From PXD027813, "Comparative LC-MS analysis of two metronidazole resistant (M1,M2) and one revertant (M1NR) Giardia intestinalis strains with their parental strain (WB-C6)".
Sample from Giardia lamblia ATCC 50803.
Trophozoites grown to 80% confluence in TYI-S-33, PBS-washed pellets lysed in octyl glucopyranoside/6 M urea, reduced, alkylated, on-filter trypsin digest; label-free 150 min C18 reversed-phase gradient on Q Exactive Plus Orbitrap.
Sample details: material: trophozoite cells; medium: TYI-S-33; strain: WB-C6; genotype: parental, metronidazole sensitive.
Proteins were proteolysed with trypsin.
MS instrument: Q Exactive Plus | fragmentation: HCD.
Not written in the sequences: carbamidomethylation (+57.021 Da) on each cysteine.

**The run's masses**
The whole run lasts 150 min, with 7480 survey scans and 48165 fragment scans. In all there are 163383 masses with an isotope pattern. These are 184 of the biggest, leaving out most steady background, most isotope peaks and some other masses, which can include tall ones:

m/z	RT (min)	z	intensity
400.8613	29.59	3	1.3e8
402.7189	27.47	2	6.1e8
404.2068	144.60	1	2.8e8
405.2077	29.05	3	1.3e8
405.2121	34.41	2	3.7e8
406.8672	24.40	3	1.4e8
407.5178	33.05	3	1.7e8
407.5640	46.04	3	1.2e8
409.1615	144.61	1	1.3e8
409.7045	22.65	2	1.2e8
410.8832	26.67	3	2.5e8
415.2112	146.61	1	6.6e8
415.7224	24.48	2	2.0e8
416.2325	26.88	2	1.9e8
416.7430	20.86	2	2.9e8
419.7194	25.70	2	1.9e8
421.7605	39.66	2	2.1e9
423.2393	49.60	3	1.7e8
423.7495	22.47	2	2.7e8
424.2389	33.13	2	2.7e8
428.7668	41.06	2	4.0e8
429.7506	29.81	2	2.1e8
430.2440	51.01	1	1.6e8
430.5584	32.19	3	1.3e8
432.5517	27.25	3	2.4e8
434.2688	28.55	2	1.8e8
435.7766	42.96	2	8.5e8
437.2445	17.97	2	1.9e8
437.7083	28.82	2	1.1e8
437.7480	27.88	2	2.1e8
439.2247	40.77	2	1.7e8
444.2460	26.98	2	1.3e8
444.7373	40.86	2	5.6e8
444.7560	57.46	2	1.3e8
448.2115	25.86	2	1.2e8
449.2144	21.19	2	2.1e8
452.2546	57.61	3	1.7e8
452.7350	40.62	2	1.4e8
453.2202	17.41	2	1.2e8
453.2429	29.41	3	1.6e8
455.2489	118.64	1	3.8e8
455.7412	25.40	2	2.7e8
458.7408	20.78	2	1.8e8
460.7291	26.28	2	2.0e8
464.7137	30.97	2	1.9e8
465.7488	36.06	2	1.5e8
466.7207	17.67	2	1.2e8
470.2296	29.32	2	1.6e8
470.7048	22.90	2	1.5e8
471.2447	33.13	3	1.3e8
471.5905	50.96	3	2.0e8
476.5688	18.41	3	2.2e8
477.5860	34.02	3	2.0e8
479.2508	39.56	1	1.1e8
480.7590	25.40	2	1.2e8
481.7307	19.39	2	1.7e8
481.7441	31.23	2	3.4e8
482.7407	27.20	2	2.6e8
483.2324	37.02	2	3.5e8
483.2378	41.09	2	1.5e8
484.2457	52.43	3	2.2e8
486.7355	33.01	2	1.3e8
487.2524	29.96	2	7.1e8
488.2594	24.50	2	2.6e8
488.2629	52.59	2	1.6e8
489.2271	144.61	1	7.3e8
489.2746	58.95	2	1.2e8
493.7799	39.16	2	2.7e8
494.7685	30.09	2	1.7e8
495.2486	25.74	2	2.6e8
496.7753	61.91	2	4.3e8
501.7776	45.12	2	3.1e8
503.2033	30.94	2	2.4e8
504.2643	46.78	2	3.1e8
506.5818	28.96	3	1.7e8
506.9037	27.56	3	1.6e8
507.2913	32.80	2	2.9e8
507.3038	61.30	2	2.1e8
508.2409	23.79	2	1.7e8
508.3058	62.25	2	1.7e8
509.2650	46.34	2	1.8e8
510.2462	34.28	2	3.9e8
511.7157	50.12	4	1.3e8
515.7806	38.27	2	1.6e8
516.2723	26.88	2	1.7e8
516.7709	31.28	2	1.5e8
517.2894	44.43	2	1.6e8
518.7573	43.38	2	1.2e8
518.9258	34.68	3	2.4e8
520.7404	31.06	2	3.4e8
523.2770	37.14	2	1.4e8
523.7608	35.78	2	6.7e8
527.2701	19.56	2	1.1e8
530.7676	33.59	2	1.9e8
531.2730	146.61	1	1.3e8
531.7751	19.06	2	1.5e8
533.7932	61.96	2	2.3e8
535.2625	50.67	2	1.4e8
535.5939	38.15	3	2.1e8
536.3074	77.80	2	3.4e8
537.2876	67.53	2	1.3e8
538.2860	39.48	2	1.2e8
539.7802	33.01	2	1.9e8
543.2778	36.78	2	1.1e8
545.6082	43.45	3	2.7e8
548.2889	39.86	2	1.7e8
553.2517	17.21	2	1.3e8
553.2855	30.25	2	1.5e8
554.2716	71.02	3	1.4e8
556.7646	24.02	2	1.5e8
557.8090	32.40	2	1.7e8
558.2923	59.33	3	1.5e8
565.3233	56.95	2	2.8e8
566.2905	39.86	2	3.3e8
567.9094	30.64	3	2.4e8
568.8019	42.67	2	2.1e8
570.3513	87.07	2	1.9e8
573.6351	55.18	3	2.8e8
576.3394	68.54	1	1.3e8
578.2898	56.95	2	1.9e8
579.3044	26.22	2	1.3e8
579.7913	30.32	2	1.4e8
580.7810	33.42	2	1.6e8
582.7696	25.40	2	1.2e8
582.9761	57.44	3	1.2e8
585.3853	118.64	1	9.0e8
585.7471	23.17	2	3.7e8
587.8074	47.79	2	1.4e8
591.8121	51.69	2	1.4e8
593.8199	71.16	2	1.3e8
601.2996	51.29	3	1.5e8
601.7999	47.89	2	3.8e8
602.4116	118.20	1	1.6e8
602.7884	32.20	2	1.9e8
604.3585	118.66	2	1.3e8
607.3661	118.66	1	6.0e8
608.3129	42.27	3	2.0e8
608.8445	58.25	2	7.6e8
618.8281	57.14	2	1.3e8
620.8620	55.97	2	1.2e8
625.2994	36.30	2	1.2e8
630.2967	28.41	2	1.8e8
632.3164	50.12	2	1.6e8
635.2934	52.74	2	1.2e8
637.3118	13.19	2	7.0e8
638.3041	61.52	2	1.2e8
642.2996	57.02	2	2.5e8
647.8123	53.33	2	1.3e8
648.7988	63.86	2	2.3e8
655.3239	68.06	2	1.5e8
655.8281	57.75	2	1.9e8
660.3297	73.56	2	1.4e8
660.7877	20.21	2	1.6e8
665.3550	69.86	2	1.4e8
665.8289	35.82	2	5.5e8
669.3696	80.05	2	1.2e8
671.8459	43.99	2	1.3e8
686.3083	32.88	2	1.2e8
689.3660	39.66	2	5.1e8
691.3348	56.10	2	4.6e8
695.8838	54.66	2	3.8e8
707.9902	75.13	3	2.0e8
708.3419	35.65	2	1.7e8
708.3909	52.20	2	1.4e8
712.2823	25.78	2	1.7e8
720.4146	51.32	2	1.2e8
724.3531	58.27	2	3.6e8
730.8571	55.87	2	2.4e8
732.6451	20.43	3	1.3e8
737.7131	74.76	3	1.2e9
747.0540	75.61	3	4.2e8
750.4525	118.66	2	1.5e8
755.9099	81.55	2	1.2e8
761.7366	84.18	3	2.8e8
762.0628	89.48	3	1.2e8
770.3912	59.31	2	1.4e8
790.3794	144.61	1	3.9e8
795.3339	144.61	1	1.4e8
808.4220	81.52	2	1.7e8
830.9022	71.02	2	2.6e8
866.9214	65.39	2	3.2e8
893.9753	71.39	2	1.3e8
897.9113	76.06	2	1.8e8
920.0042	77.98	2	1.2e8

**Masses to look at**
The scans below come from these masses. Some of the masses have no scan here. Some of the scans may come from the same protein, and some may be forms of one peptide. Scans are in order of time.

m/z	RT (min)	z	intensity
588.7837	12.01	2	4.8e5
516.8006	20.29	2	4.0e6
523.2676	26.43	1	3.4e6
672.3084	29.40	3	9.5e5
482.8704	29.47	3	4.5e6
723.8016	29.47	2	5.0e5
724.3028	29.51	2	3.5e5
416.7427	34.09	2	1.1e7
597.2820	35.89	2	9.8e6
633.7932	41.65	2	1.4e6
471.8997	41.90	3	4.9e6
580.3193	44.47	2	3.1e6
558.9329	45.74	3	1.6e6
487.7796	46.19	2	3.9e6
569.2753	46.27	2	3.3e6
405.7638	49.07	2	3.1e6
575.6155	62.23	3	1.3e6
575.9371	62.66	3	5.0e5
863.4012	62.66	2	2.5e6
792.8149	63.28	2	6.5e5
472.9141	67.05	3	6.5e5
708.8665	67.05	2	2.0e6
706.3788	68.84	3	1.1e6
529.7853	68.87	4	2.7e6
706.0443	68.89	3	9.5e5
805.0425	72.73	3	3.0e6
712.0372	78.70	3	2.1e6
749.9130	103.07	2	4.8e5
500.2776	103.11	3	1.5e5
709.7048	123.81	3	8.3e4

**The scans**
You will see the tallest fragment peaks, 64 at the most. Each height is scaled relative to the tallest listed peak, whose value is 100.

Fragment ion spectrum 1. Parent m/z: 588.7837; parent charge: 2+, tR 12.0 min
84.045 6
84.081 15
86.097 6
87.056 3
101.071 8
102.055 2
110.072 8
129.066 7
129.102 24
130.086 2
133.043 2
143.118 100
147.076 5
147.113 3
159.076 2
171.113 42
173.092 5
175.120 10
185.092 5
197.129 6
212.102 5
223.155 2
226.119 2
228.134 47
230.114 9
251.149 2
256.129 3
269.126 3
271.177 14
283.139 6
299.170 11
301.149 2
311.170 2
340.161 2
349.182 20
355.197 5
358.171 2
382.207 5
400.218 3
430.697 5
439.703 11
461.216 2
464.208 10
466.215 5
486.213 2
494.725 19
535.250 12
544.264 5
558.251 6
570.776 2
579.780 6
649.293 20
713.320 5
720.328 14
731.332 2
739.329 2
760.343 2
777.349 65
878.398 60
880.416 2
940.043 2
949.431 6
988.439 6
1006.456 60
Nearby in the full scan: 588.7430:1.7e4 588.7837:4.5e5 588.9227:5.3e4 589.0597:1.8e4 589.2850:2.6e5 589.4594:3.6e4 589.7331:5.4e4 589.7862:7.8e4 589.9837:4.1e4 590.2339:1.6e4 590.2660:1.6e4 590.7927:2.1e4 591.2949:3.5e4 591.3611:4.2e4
Peaks accounted for: 87.06 (immonium N); 101.07 (GA-CO internal); 129.07 (GA internal); 143.12 (a2); 159.08 (TG internal); 171.11 (b2); 173.09 (AT internal); 175.12 (y1); 212.10 (GAT-H2O internal); 228.13 (b3); 230.11 (GAT internal); 271.18 (a4); 299.17 (b4); 301.15 (ATGA internal); 349.18 (y3); 382.21 (b5-H2O); 400.22 (b5); 430.70 (y9-H2O 2+); 439.70 (y9 2+); 464.21 (y4); 466.22 (y10-H2O 2+); 494.73 (y11-H2O 2+); 535.25 (y5); 544.26 (y12-H2O 2+); 579.78 (precursor-H2O 2+); 649.29 (y6); 720.33 (y7); 777.35 (y8); 878.40 (y9); 949.43 (y10); 988.44 (y11-H2O); 1006.46 (y11)
Plausible peptides:
1. AVGATGANADSSR (almost certain, 99%)

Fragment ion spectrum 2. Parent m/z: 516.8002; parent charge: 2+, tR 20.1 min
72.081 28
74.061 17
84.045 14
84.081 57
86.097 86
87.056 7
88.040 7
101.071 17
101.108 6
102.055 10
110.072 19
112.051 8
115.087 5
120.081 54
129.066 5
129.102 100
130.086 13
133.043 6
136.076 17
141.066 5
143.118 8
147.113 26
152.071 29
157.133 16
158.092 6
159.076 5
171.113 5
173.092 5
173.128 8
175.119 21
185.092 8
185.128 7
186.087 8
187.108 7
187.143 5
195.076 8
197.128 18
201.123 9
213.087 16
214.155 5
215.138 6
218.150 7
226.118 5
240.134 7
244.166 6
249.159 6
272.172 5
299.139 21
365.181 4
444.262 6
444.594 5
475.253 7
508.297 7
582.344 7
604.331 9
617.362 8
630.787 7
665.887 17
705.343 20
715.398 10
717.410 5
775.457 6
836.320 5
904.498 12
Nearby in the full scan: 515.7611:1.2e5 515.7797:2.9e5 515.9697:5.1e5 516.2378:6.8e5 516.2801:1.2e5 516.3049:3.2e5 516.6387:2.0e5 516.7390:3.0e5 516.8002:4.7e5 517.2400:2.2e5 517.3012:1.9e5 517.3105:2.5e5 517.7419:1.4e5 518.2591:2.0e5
Peaks accounted for: 74.06 (immonium T); 84.05 (immonium E-H2O); 84.08 (immonium K-NH3); 86.10 (immonium L/I); 101.11 (a1); 102.06 (immonium E); 129.10 (y1-H2O); 130.09 (y1-NH3); 147.11 (y1); 240.13 (b2-H2O); 508.30 (precursor-NH3 2+); 775.46 (y7); 904.50 (y8)
Plausible peptides:
1. KEEAITTLK (highly likely, 90%)

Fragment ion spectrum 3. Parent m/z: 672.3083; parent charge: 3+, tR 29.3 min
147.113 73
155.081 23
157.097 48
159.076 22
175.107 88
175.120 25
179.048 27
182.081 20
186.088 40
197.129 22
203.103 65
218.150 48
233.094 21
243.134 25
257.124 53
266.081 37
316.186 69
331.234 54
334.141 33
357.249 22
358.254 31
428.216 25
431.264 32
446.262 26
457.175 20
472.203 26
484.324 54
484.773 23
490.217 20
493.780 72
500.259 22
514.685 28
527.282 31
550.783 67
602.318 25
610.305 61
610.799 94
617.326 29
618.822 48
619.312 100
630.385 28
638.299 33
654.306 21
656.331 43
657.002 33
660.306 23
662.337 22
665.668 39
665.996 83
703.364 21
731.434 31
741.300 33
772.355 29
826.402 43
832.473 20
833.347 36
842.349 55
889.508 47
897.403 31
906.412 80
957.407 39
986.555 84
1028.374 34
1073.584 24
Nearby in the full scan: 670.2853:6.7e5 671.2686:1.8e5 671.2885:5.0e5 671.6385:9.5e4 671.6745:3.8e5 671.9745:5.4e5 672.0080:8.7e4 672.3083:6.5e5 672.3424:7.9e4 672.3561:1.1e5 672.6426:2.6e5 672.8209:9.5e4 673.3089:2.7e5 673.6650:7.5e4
Peaks accounted for: 147.11 (y1); 175.11 (a2); 203.10 (b2); 218.15 (y2); 331.23 (y3); 428.22 (PGTTA internal); 446.26 (y4); 484.77 (y10-H2O 2+); 493.78 (y10 2+); 514.69 (b9 2+); 630.39 (y6); 731.43 (y7); 826.40 (y16 2+); 832.47 (y8); 833.35 (b16-H2O 2+); 842.35 (b16 2+); 889.51 (y9); 897.40 (y17-H2O 2+); 906.41 (y17 2+); 986.56 (y10); 1028.37 (b9); 1073.58 (y11)
Plausible peptides:
1. TTCSCHGHSPGTTALDIAK picked at isotope +1 (almost certain, 99%)

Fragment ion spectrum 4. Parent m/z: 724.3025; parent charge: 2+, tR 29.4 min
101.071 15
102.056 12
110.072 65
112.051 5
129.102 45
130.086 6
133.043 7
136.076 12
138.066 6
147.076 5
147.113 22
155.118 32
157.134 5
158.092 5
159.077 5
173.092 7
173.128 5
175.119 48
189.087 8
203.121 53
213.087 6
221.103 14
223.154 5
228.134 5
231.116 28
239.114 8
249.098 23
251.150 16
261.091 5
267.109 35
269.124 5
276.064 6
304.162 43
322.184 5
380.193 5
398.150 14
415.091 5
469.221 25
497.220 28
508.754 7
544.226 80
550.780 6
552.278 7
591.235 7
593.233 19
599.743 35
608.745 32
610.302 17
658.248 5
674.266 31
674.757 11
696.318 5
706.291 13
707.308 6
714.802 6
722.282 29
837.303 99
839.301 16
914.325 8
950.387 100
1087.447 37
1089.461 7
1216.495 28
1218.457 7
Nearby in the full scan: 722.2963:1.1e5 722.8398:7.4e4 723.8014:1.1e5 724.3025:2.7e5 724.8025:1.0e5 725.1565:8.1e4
Peaks accounted for: 102.06 (immonium E); 110.07 (immonium H); 133.04 (immonium C(cam)); 158.09 (y1-NH3); 175.12 (y1); 203.12 (a2); 223.15 (HL-CO internal); 231.12 (b2); 239.11 (EH-CO internal); 249.10 (EH-H2O internal); 251.15 (HL internal); 261.09 (ME internal); 267.11 (EH internal); 304.16 (y2); 380.19 (EHL internal); 398.15 (MEH internal); 469.22 (a4); 497.22 (b4); 544.23 (y8 2+); 593.23 (y4); 599.74 (y9-H2O 2+); 608.75 (y9 2+); 610.30 (b5); 674.27 (y10 2+); 714.80 (precursor-H2O 2+); 722.28 (y5); 837.30 (y6); 950.39 (y7); 1087.45 (y8); 1216.50 (y9)
Plausible peptides:
1. VMEHLDECEER picked at isotope +1 (almost certain, 99%)

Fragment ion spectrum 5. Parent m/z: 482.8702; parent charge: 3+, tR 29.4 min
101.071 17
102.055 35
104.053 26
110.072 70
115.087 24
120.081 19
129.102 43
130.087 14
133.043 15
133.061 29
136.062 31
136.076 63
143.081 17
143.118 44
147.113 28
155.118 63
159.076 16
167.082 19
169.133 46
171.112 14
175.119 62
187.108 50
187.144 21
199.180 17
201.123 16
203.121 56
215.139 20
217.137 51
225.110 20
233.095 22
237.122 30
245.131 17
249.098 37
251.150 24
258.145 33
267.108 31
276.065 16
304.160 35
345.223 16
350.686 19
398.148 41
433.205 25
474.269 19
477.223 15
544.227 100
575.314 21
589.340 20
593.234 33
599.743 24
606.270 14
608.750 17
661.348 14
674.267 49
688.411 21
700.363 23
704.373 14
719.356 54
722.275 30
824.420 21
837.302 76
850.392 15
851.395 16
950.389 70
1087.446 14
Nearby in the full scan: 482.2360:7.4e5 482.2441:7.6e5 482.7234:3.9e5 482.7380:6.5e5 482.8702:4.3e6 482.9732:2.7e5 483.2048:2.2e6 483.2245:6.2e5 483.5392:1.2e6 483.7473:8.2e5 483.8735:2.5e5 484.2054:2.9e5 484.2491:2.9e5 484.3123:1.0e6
Peaks accounted for: 102.06 (immonium E); 104.05 (immonium M); 110.07 (immonium H); 133.04 (immonium C(cam)); 175.12 (y1); 203.12 (a2); 304.16 (y2); 398.15 (MEH internal); 433.21 (y3); 544.23 (y8 2+); 593.23 (y4); 599.74 (y9-H2O 2+); 608.75 (y9 2+); 674.27 (y10 2+); 722.28 (y5); 837.30 (y6); 950.39 (y7); 1087.45 (y8)
Plausible peptides:
1. VMEHLDECEER (almost certain, 99%)

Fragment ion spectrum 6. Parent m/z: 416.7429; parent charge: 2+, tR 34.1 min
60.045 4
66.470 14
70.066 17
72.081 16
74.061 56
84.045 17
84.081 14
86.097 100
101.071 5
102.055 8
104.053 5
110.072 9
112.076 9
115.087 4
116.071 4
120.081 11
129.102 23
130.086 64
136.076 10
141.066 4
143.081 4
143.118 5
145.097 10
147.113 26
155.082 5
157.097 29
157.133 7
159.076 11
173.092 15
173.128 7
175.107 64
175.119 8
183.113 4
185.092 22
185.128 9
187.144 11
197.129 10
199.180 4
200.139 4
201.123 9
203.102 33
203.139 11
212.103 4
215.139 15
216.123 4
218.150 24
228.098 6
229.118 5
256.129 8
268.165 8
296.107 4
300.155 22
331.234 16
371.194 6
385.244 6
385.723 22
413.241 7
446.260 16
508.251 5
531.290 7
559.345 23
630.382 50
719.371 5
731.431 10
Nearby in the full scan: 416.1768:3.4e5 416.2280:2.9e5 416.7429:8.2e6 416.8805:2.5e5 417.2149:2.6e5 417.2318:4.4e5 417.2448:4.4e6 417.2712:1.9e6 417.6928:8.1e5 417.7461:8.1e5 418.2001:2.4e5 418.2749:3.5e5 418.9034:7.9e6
Peaks accounted for: 74.06 (a1); 84.08 (immonium K-NH3); 86.10 (immonium L/I); 129.10 (y1-H2O); 130.09 (y1-NH3); 145.10 (TA-CO internal); 147.11 (y1); 155.08 (TA-H2O internal); 157.13 (AL-CO internal); 173.09 (TA internal); 175.11 (a2); 185.09 (b2-H2O); 185.13 (AL internal); 200.14 (y2-H2O); 201.12 (y2-NH3); 203.10 (b2); 218.15 (y2); 229.12 (LD internal); 256.13 (b3-H2O); 300.16 (ALD internal); 331.23 (y3); 413.24 (ALDI internal); 446.26 (y4); 559.35 (y5); 630.38 (y6); 731.43 (y7)
Plausible peptides:
1. TTALDIAK (almost certain, 99%)

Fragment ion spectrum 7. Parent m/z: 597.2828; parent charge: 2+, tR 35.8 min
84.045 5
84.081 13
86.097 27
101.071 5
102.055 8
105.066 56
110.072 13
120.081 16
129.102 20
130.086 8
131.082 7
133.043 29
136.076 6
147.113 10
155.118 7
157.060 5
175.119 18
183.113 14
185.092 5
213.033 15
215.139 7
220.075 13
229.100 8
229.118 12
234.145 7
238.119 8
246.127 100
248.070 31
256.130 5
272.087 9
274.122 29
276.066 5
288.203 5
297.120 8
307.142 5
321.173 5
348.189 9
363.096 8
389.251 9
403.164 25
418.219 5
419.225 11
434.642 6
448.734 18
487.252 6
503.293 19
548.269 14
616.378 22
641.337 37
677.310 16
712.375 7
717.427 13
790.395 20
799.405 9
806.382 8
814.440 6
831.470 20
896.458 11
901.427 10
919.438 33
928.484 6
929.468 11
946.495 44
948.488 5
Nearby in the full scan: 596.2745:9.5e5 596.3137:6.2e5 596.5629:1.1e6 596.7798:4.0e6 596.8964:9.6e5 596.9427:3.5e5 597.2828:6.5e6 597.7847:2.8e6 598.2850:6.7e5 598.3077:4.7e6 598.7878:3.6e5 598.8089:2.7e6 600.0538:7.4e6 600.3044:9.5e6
Peaks accounted for: 86.10 (immonium L/I); 133.04 (immonium C(cam)); 175.12 (y1); 220.08 (a2); 248.07 (b2); 288.20 (y2); 363.10 (b3); 389.25 (y3); 503.29 (y4); 616.38 (y5); 717.43 (y6); 814.44 (y7-NH3); 831.47 (y7); 928.48 (y8-H2O); 929.47 (y8-NH3); 946.50 (y8)
Plausible peptides:
1. SCDNTLNTLR (almost certain, 99%)

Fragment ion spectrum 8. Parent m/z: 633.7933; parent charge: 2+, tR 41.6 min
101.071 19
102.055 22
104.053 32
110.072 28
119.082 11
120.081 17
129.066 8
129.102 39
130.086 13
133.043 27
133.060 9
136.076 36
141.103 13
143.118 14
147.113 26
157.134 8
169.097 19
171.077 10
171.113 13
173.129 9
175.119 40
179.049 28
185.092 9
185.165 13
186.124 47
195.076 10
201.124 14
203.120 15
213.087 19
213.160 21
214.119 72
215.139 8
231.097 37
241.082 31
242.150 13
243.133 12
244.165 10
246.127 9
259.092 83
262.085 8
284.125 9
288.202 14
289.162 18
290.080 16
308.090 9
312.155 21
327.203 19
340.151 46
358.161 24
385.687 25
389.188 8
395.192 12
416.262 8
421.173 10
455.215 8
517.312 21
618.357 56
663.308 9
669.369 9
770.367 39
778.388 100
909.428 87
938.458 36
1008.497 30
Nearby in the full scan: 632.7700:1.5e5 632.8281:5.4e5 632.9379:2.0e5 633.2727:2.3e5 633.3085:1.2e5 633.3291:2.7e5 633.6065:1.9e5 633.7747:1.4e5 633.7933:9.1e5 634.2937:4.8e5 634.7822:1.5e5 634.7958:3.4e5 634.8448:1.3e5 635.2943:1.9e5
Peaks accounted for: 101.07 (immonium Q); 102.06 (a1); 104.05 (immonium M); 133.04 (immonium C(cam)); 175.12 (y1); 231.10 (a2); 241.08 (b2-H2O); 242.15 (QL internal); 259.09 (b2); 262.09 (CT internal); 288.20 (y2); 340.15 (b3-H2O); 358.16 (b3); 416.26 (y3); 455.22 (y7 2+); 517.31 (y4); 618.36 (y5); 778.39 (y6); 909.43 (y7); 1008.50 (y8)
Plausible peptides:
1. EEVMCTTQLR (almost certain, 99%)

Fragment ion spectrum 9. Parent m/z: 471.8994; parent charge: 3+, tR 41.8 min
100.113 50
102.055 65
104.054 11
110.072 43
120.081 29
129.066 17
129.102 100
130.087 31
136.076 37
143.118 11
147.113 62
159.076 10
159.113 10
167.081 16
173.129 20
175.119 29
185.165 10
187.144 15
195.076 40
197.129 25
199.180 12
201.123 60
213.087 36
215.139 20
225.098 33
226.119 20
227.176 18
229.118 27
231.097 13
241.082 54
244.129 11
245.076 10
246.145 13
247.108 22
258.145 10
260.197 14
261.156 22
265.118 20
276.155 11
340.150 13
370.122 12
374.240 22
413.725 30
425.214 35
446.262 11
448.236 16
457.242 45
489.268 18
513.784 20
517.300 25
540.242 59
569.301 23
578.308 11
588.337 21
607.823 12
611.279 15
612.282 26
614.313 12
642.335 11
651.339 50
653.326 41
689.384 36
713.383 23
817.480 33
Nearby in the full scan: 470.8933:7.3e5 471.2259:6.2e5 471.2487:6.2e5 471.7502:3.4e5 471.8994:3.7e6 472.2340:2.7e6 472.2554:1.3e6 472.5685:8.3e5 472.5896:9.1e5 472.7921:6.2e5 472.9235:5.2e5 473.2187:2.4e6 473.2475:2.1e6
Peaks accounted for: 102.06 (a1); 110.07 (immonium H); 129.10 (y1-H2O); 130.09 (y1-NH3); 147.11 (y1); 231.10 (a2); 241.08 (b2-H2O); 244.13 (y2-NH3); 261.16 (y2); 370.12 (b3-H2O); 374.24 (y3); 413.73 (y7 2+); 425.21 (LSHS internal); 448.24 (y8-H2O 2+); 457.24 (y8 2+); 489.27 (y4); 513.78 (y9 2+); 569.30 (y10-H2O 2+); 578.31 (y10 2+); 689.38 (y6)
Plausible peptides:
1. EEELSHSIDLNK (almost certain, 99%)

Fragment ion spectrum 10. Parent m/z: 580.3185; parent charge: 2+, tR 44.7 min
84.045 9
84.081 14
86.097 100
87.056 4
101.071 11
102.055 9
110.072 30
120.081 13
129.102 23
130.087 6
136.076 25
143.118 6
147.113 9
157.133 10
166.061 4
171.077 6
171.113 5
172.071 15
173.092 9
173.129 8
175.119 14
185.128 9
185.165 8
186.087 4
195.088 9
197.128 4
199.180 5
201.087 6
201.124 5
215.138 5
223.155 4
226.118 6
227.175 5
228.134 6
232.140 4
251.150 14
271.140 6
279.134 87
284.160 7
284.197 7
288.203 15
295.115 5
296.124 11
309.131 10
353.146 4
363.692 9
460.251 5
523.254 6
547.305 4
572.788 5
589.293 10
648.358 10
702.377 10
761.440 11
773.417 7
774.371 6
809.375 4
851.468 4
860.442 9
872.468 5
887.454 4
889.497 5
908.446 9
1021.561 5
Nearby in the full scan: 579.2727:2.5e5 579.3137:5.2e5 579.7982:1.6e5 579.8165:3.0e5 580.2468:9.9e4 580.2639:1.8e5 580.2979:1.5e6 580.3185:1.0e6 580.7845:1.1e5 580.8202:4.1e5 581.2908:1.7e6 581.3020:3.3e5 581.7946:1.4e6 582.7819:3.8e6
Peaks accounted for: 84.05 (immonium E-H2O); 84.08 (immonium K-NH3); 86.10 (immonium L/I); 87.06 (immonium N); 101.07 (immonium Q); 102.06 (immonium E); 129.10 (y1-H2O); 130.09 (y1-NH3); 147.11 (y1); 172.07 (b2); 271.14 (b3); 547.31 (y5); 648.36 (y6); 761.44 (y7); 872.47 (y8-NH3); 889.50 (y8)
Plausible peptides:
1. GNVQITGLTEK (almost certain, 99%)

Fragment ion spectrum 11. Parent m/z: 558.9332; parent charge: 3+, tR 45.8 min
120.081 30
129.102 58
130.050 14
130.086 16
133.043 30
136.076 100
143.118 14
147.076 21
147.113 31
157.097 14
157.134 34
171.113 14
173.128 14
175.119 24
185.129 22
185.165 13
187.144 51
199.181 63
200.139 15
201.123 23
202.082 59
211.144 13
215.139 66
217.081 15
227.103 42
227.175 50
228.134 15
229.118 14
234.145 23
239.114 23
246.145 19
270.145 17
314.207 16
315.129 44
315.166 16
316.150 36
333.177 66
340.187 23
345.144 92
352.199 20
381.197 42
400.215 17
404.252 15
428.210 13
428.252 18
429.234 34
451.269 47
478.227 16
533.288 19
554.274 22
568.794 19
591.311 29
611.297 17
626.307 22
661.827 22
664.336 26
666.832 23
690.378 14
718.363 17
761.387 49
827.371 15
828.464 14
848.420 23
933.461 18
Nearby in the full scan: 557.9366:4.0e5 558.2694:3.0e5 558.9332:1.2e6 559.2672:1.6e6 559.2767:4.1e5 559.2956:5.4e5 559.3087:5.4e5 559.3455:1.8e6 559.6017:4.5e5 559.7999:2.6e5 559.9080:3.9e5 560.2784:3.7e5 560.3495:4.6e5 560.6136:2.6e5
Peaks accounted for: 129.10 (y1-H2O); 130.09 (y1-NH3); 133.04 (immonium C(cam)); 147.11 (y1); 234.15 (y2); 239.11 (b2); 314.21 (TIV internal); 352.20 (b3); 381.20 (y7 2+); 404.25 (y4); 451.27 (b4); 611.30 (b5); 664.34 (y6); 761.39 (y7); 827.37 (b7); 848.42 (y8)
Plausible peptides:
1. HTIVCTDSPMEAVSK (almost certain, 99%)

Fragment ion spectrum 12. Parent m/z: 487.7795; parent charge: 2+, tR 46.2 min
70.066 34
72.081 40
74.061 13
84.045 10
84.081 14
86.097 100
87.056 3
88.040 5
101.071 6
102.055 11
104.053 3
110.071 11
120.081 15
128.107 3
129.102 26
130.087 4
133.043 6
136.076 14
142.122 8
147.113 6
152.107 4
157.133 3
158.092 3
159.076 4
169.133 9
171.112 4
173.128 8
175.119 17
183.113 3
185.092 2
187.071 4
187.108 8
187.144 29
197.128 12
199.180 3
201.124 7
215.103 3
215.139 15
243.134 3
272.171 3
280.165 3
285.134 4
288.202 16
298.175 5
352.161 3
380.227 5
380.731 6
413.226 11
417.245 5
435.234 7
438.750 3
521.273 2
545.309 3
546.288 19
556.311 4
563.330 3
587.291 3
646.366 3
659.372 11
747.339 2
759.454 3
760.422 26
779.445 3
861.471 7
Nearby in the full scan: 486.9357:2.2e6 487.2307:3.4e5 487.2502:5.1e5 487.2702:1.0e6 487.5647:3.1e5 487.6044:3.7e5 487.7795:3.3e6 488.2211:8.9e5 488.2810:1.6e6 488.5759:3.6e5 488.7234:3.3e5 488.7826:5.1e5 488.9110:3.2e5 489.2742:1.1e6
Peaks accounted for: 74.06 (immonium T); 84.05 (immonium E-H2O); 86.10 (immonium L/I); 102.06 (immonium E); 158.09 (y1-NH3); 175.12 (y1); 187.14 (a2); 197.13 (b2-H2O); 215.14 (b2); 243.13 (IE internal); 288.20 (y2); 298.18 (b3-H2O); 417.25 (y3); 546.29 (y4); 659.37 (y5); 760.42 (y6); 861.47 (y7)
Plausible peptides:
1. LTTIEEIR (almost certain, 99%)

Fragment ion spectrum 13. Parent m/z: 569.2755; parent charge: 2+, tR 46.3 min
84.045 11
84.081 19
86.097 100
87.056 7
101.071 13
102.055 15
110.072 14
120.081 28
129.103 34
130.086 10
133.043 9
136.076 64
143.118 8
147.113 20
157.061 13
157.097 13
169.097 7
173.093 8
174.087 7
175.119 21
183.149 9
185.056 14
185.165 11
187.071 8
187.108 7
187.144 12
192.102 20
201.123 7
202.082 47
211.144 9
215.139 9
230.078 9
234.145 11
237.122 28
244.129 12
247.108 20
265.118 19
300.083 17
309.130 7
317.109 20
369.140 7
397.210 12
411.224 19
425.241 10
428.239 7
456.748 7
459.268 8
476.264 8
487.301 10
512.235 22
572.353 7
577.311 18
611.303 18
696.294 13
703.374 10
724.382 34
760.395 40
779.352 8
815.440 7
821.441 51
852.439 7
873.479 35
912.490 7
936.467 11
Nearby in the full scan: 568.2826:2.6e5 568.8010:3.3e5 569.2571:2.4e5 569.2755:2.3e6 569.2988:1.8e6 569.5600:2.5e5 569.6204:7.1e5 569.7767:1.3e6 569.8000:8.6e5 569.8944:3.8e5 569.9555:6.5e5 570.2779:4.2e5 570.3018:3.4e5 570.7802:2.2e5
Peaks accounted for: 84.08 (immonium K-NH3); 86.10 (immonium L/I); 87.06 (immonium N); 129.10 (y1-H2O); 130.09 (y1-NH3); 136.08 (immonium Y); 147.11 (y1); 174.09 (a2); 183.15 (PL-CO internal); 185.06 (b2-NH3); 202.08 (b2); 211.14 (PL internal); 230.08 (ND internal); 234.15 (y2); 300.08 (b3-NH3); 317.11 (b3); 397.21 (y3); 411.22 (y7 2+); 425.24 (DPLV internal); 512.24 (y4); 611.30 (y5); 724.38 (y6); 821.44 (y7); 936.47 (y8)
Plausible peptides:
1. SNDPLVDYSK (almost certain, 99%)

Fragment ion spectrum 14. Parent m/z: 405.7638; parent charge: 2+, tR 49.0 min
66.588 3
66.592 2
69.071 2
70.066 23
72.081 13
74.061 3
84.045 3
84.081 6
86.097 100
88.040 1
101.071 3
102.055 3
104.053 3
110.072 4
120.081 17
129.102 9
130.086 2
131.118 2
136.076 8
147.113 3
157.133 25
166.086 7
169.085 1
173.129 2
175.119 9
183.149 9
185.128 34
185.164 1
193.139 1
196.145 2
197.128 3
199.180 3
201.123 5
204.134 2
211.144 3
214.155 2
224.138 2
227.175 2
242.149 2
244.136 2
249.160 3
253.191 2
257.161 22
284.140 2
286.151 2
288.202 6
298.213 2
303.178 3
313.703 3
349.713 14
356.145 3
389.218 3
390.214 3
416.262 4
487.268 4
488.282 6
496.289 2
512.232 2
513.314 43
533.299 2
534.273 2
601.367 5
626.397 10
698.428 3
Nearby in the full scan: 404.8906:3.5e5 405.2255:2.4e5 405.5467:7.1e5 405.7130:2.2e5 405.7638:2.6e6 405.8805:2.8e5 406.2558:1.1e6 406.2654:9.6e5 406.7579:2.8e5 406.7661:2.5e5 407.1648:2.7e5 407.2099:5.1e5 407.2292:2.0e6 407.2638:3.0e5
Peaks accounted for: 70.07 (immonium P); 84.05 (immonium Q-NH3); 86.10 (immonium L/I); 101.07 (immonium Q); 157.13 (a2); 175.12 (y1); 183.15 (LP-CO internal); 185.13 (b2); 199.18 (LL-CO internal); 211.14 (LP internal); 214.16 (IQ-CO internal); 227.18 (LL internal); 242.15 (IQ internal); 257.16 (y4 2+); 286.15 (y2-NH3); 298.21 (b3); 303.18 (y2); 313.70 (y5 2+); 416.26 (y3); 496.29 (y4-NH3); 513.31 (y4); 626.40 (y5)
Plausible peptides:
1. ALLPIQR (more likely than not, 80%)
2. ALIPLQR (less likely, 15%)
Mass alone cannot separate the I and L versions.

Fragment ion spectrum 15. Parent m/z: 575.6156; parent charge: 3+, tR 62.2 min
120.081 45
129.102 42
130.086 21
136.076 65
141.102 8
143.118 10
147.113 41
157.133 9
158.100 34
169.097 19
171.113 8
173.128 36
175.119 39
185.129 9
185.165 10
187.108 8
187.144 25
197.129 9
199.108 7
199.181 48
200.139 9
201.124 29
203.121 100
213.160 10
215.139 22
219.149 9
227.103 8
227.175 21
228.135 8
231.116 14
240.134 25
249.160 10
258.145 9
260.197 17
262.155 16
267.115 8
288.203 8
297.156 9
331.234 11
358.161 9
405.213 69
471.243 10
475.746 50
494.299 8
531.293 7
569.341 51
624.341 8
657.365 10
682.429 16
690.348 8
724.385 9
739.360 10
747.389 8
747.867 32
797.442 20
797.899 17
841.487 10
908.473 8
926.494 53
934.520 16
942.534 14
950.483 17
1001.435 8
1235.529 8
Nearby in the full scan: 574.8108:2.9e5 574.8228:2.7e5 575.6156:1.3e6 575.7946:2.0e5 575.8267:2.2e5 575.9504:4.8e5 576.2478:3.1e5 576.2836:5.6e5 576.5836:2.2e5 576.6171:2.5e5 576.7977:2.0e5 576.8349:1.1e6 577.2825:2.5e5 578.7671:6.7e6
Peaks accounted for: 129.10 (y1-H2O); 130.09 (y1-NH3); 136.08 (immonium Y); 147.11 (y1); 203.12 (a2); 231.12 (b2); 260.20 (y2); 331.23 (y3); 494.30 (y4); 531.29 (y9-H2O 2+); 657.37 (y5); 690.35 (y12 2+); 739.36 (y13-NH3 2+); 747.87 (y13 2+); 841.49 (y7); 942.53 (y8)
Plausible peptides:
1. MVDDQGHTALYYALK (almost certain, 99%)

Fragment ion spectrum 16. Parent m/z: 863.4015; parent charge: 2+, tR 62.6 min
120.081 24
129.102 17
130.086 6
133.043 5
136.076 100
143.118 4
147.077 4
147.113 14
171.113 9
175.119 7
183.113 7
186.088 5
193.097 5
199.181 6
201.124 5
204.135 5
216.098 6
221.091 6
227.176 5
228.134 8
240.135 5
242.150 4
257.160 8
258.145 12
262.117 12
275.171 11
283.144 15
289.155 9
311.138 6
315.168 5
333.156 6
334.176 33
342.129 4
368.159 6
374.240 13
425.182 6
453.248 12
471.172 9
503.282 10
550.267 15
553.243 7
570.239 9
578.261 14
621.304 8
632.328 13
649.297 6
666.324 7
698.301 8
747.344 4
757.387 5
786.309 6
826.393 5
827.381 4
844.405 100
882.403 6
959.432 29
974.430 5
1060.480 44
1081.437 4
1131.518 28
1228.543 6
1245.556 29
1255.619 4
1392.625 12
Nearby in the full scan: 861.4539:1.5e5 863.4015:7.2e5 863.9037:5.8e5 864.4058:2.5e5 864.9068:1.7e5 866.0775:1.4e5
Peaks accounted for: 120.08 (immonium F); 129.10 (y1-H2O); 130.09 (y1-NH3); 136.08 (immonium Y); 143.12 (a2); 147.11 (y1); 171.11 (b2); 186.09 (NA internal); 193.10 (GY-CO internal); 221.09 (GY internal); 228.13 (VQ internal); 257.16 (y2-H2O); 258.15 (y2-NH3); 262.12 (FN internal); 275.17 (y2); 283.14 (YF-CO internal); 311.14 (YF internal); 333.16 (FNA internal); 334.18 (b3); 342.13 (PDE internal); 368.16 (GYF internal); 374.24 (y3); 425.18 (YFN internal); 471.17 (PDEE internal); 503.28 (y4); 570.24 (PDEEV internal); 578.26 (b5-NH3); 632.33 (y5); 649.30 (b6-NH3); 666.32 (b6); 698.30 (PDEEVQ internal); 747.34 (y6); 826.39 (y7-H2O); 827.38 (y7-NH3); 844.41 (y7); 882.40 (b8); 959.43 (y8); 1060.48 (y9); 1131.52 (y10); 1228.54 (y11-NH3); 1245.56 (y11); 1392.63 (y12)
Plausible peptides:
1. IGYFNATDPDEEVQK (almost certain, 99%)

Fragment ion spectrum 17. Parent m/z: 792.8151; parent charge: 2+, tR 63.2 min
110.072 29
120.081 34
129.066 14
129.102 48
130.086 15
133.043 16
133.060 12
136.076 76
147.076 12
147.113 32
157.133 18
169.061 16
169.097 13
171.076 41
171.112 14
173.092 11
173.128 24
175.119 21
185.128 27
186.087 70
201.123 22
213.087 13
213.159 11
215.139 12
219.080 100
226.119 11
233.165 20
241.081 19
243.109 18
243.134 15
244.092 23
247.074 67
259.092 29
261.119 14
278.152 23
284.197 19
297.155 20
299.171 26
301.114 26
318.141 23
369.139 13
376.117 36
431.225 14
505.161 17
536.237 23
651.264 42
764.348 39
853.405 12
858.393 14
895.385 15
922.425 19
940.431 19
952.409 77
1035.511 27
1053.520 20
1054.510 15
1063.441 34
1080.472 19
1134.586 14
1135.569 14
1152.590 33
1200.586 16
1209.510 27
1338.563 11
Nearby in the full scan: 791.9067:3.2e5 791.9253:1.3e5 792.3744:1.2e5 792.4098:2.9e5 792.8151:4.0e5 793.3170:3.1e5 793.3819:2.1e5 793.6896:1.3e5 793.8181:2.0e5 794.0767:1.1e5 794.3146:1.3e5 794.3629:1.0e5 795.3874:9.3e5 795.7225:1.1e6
Peaks accounted for: 129.10 (y1-H2O); 130.09 (y1-NH3); 147.11 (y1); 219.08 (a2); 247.07 (b2); 278.15 (y2); 376.12 (b3); 505.16 (b4); 536.24 (y4); 651.26 (y5); 764.35 (y6); 895.39 (y7); 952.41 (y8); 1063.44 (y9-NH3); 1080.47 (y9); 1209.51 (y10); 1338.56 (y11)
Plausible peptides:
1. DMEEQGMIDEEMK (almost certain, 99%)

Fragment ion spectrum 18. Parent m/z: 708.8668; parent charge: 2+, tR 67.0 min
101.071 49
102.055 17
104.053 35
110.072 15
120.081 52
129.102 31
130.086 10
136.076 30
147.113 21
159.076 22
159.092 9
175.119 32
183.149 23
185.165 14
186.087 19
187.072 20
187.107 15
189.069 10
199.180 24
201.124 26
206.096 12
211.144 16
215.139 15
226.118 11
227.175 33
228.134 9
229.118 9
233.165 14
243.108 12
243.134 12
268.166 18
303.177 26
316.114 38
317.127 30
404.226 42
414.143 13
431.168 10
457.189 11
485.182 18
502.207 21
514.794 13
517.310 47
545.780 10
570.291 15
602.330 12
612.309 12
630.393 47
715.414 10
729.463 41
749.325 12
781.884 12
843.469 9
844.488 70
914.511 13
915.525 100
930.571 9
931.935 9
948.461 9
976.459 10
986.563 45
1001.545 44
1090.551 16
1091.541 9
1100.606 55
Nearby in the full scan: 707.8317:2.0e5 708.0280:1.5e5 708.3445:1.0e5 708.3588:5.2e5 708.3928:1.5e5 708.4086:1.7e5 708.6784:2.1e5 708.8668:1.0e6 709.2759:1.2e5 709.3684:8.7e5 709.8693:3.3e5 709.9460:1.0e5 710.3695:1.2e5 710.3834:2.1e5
Peaks accounted for: 101.07 (immonium Q); 104.05 (immonium M); 159.08 (GT internal); 175.12 (y1); 186.09 (GQ internal); 187.07 (AD internal); 189.07 (b2); 199.18 (IL-CO internal); 227.18 (IL internal); 243.11 (QN internal); 317.13 (b3); 404.23 (y4); 414.14 (b4-NH3); 431.17 (b4); 485.18 (b5-NH3); 502.21 (b5); 517.31 (y5); 630.39 (y6); 729.46 (y7); 844.49 (y8); 915.53 (y9); 986.56 (y10); 1100.61 (y11)
Plausible peptides:
1. MGQNAADVILGTAR (almost certain, 99%)

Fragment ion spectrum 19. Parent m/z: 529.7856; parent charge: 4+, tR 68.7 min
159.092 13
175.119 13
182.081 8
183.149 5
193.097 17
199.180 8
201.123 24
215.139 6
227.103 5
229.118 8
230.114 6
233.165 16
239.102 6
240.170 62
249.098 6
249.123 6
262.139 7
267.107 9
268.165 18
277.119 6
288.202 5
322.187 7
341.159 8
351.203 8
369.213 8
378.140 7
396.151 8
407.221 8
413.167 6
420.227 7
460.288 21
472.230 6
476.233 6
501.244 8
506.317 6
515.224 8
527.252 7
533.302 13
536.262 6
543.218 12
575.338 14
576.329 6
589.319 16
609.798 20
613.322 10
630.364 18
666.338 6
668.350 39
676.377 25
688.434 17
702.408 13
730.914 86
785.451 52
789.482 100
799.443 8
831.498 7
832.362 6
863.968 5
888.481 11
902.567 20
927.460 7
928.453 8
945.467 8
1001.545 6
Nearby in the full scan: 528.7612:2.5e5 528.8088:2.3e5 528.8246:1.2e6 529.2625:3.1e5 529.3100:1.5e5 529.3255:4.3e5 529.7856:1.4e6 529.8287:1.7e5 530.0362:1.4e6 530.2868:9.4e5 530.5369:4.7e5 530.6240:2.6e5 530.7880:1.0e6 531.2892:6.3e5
Peaks accounted for: 175.12 (y1); 233.17 (a2); 288.20 (y2); 378.14 (EEH-H2O internal); 396.15 (EEH internal); 460.29 (y4); 533.30 (y14 3+); 543.22 (FEEH internal); 666.34 (b11 2+); 668.35 (y17 3+); 676.38 (PIRPPD internal); 730.91 (y13 2+); 785.45 (y7); 799.44 (y14 2+); 863.97 (y15 2+)
Plausible peptides:
1. IFEEHPIRPPDPLDTAIR (highly likely, 90%)

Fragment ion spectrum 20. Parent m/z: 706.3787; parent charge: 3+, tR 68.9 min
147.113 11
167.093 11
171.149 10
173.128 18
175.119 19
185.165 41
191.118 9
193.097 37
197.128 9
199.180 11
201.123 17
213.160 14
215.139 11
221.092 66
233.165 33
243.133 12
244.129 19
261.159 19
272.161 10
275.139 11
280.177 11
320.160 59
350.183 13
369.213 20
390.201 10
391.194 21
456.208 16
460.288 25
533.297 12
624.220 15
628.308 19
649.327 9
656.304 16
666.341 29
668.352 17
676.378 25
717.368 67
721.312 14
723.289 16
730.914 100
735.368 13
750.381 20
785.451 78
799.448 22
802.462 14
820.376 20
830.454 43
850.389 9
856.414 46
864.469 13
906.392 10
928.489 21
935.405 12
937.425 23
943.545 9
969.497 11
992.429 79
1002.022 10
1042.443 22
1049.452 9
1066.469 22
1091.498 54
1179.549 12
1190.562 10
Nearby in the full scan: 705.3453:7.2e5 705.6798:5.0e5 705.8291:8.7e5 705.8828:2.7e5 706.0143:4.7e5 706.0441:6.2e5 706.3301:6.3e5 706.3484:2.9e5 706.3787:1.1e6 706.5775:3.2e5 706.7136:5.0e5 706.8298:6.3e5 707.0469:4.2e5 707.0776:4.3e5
Peaks accounted for: 175.12 (y1); 233.17 (a2); 261.16 (b2); 390.20 (b3); 460.29 (y4); 628.31 (a5); 656.30 (b5); 666.34 (b11 2+); 668.35 (y17 3+); 676.38 (PIRPPD internal); 730.91 (y13 2+); 785.45 (y7); 799.45 (y14 2+); 928.49 (y16 2+); 1002.02 (y17 2+)
Plausible peptides:
1. IFEEHPIRPPDPLDTAIR picked at isotope +1 (highly likely, 90%)

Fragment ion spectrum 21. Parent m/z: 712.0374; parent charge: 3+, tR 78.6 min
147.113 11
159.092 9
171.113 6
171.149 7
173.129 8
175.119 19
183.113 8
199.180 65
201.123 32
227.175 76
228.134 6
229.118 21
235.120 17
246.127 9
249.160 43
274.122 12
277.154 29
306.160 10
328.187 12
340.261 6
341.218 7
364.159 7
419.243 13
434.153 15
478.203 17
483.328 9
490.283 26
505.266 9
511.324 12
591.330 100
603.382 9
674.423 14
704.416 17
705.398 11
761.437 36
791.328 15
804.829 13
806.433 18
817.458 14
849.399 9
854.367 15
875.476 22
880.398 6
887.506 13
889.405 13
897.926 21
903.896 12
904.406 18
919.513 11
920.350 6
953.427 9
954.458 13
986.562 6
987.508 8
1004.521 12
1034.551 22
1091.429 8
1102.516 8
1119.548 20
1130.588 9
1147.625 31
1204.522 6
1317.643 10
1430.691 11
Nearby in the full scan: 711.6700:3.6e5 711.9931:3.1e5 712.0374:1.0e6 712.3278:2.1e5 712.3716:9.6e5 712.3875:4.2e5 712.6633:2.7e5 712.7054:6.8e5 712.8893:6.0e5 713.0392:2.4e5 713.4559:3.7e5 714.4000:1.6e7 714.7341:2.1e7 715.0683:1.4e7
Peaks accounted for: 171.11 (GI internal); 175.12 (y1); 199.18 (a2); 227.18 (b2); 235.12 (PH internal); 306.16 (y2); 340.26 (b3); 364.16 (PHE internal); 419.24 (y3); 478.20 (PHEN internal); 490.28 (y4); 591.33 (y5); 704.42 (y6); 761.44 (y7); 817.46 (b7); 849.40 (y15 2+); 875.48 (y8); 889.41 (y16-NH3 2+); 897.93 (y16 2+); 954.46 (y17 2+); 1004.52 (y9); 1102.52 (y10-NH3); 1119.55 (y10); 1130.59 (b10); 1317.64 (y12); 1430.69 (b13)
Plausible peptides:
1. ILIPHENPTDENGITALMR (almost certain, 99%)

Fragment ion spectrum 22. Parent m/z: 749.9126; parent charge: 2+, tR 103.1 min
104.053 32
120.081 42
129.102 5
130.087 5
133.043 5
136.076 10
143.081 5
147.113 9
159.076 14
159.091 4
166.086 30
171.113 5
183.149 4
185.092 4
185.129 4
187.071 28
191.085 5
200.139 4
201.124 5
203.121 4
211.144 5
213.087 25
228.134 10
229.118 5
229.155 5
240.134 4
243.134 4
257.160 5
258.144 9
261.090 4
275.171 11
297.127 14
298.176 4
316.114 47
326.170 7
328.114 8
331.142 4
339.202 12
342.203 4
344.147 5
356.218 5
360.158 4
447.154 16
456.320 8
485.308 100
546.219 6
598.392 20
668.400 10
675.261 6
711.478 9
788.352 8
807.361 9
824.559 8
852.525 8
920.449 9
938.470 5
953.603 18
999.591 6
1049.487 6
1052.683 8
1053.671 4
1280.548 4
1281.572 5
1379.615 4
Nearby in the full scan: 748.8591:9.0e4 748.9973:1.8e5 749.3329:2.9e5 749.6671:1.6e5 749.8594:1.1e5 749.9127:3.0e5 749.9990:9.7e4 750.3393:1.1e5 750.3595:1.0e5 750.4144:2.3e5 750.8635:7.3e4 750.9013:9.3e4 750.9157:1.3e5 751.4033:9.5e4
Peaks accounted for: 104.05 (immonium M); 129.10 (y1-H2O); 130.09 (y1-NH3); 147.11 (y1); 159.08 (a2); 183.15 (IP-CO internal); 187.07 (b2); 201.12 (VE-CO internal); 211.14 (IP internal); 229.12 (VE internal); 243.13 (EL internal); 257.16 (y2-H2O); 258.14 (y2-NH3); 261.09 (EM internal); 275.17 (y2); 316.11 (b3); 339.20 (PLQ internal); 342.20 (VEL internal); 356.22 (ELL internal); 360.16 (EMV internal); 447.15 (b4); 485.31 (y4); 546.22 (b5); 598.39 (y5); 675.26 (b6); 711.48 (y6); 788.35 (b7); 824.56 (y7); 953.60 (y8)
Plausible peptides:
1. DAEMVELLIPLQK (highly likely, 95%)

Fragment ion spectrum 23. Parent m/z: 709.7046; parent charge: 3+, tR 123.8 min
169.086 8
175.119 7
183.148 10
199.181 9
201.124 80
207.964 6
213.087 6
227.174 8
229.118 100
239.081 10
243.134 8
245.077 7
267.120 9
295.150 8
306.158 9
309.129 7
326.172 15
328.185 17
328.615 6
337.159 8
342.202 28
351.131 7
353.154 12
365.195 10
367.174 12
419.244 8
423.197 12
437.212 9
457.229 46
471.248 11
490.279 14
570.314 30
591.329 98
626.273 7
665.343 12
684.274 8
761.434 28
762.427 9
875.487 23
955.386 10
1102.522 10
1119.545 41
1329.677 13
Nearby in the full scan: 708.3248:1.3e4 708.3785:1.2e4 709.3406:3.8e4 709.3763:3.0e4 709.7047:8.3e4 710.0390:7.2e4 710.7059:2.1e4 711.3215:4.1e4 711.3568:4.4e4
Peaks accounted for: 175.12 (y1); 199.18 (LI-CO internal); 201.12 (a2); 213.09 (DP internal); 227.17 (LI internal); 229.12 (b2); 243.13 (EL internal); 245.08 (DE internal); 306.16 (y2); 326.17 (IDP internal); 328.19 (b3); 342.20 (IVE internal); 419.24 (y3); 457.23 (b4); 471.25 (ELID internal); 490.28 (y4); 570.31 (b5); 591.33 (y5); 665.34 (y12 2+); 761.43 (y7); 875.49 (y8); 1102.52 (y10-NH3); 1119.55 (y10); 1329.68 (y12)
Plausible peptides:
1. DIVELIDPIDENGITALMR (almost certain, 99%)

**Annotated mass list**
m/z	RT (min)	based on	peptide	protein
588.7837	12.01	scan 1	AVGATGANADSSR	kin-13
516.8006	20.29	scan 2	KEEAITTLK	kin-13
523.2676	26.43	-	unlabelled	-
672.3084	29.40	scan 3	TTCSCHGHSPGTTALDIAK picked at isotope +1	Ankyrin repeat protein 1 (A8B7V7)
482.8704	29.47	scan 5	VMEHLDECEER	Ankyrin repeat protein 1 (A8B7V7)
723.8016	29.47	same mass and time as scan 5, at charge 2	VMEHLDECEER	Ankyrin repeat protein 1 (A8B7V7)
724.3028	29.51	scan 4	VMEHLDECEER picked at isotope +1	Ankyrin repeat protein 1 (A8B7V7)
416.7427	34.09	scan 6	TTALDIAK	Ankyrin repeat protein 1 (A8B7V7)
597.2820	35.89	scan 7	SCDNTLNTLR	kin-13
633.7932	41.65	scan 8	EEVMCTTQLR	Ribosomal protein L10e (A8B2F3)
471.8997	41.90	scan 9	EEELSHSIDLNK	kin-13
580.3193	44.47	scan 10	GNVQITGLTEK	kin-13
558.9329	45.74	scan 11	HTIVCTDSPMEAVSK	Ribosomal protein L10e (A8B2F3)
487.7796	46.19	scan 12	LTTIEEIR	Ribosomal protein L10e (A8B2F3)
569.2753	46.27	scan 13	SNDPLVDYSK	Ankyrin repeat protein 1 (A8B7V7)
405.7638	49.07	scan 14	ALLPIQR (I or L uncertain)	Ankyrin repeat protein 1 (A8B7V7)
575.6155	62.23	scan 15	MVDDQGHTALYYALK	Ankyrin repeat protein 1 (A8B7V7)
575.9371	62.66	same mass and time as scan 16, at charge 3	IGYFNATDPDEEVQK	Ribosomal protein L10e (A8B2F3)
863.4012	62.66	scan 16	IGYFNATDPDEEVQK	Ribosomal protein L10e (A8B2F3)
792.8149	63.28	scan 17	DMEEQGMIDEEMK	Ribosomal protein L10e (A8B2F3)
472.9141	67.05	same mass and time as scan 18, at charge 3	MGQNAADVILGTAR	kin-13
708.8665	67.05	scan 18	MGQNAADVILGTAR	kin-13
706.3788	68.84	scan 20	IFEEHPIRPPDPLDTAIR picked at isotope +1	Ribosomal protein L10e (A8B2F3)
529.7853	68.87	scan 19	IFEEHPIRPPDPLDTAIR	Ribosomal protein L10e (A8B2F3)
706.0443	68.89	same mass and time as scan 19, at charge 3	IFEEHPIRPPDPLDTAIR	Ribosomal protein L10e (A8B2F3)
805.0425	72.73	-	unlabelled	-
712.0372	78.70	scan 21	ILIPHENPTDENGITALMR	Ankyrin repeat protein 1 (A8B7V7)
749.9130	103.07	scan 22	DAEMVELLIPLQK	Ankyrin repeat protein 1 (A8B7V7)
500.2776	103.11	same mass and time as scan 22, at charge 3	DAEMVELLIPLQK	Ankyrin repeat protein 1 (A8B7V7)
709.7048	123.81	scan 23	DIVELIDPIDENGITALMR	Ankyrin repeat protein 1 (A8B7V7)

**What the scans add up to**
- Scans 1, 2, 7, 9, 10 and 18: 6 peptides of Kinesin-like protein KIN-13 (kin-13, E2RTQ2). These scans cover residues 348-358, 378-390, 498-507, 530-543, 678-686 and 699-710 of its 714 residues.
- Scans 3, 4, 5, 6, 13, 14, 15, 21, 22 and 23: 9 peptides of Ankyrin repeat protein 1 (GL50803_00137703, A8B7V7). These scans cover residues 68-78, 108-122, 131-149, 155-167, 244-262, 274-280, 340-349 and 482-500 of its 513 residues.
- Scans 8, 11, 12, 16, 17, 19 and 20: 6 peptides of Ribosomal protein L10e (GL50803_0010341, A8B2F3). These scans cover residues 96-103, 144-168, 179-193, 250-267 and 272-284 of its 338 residues.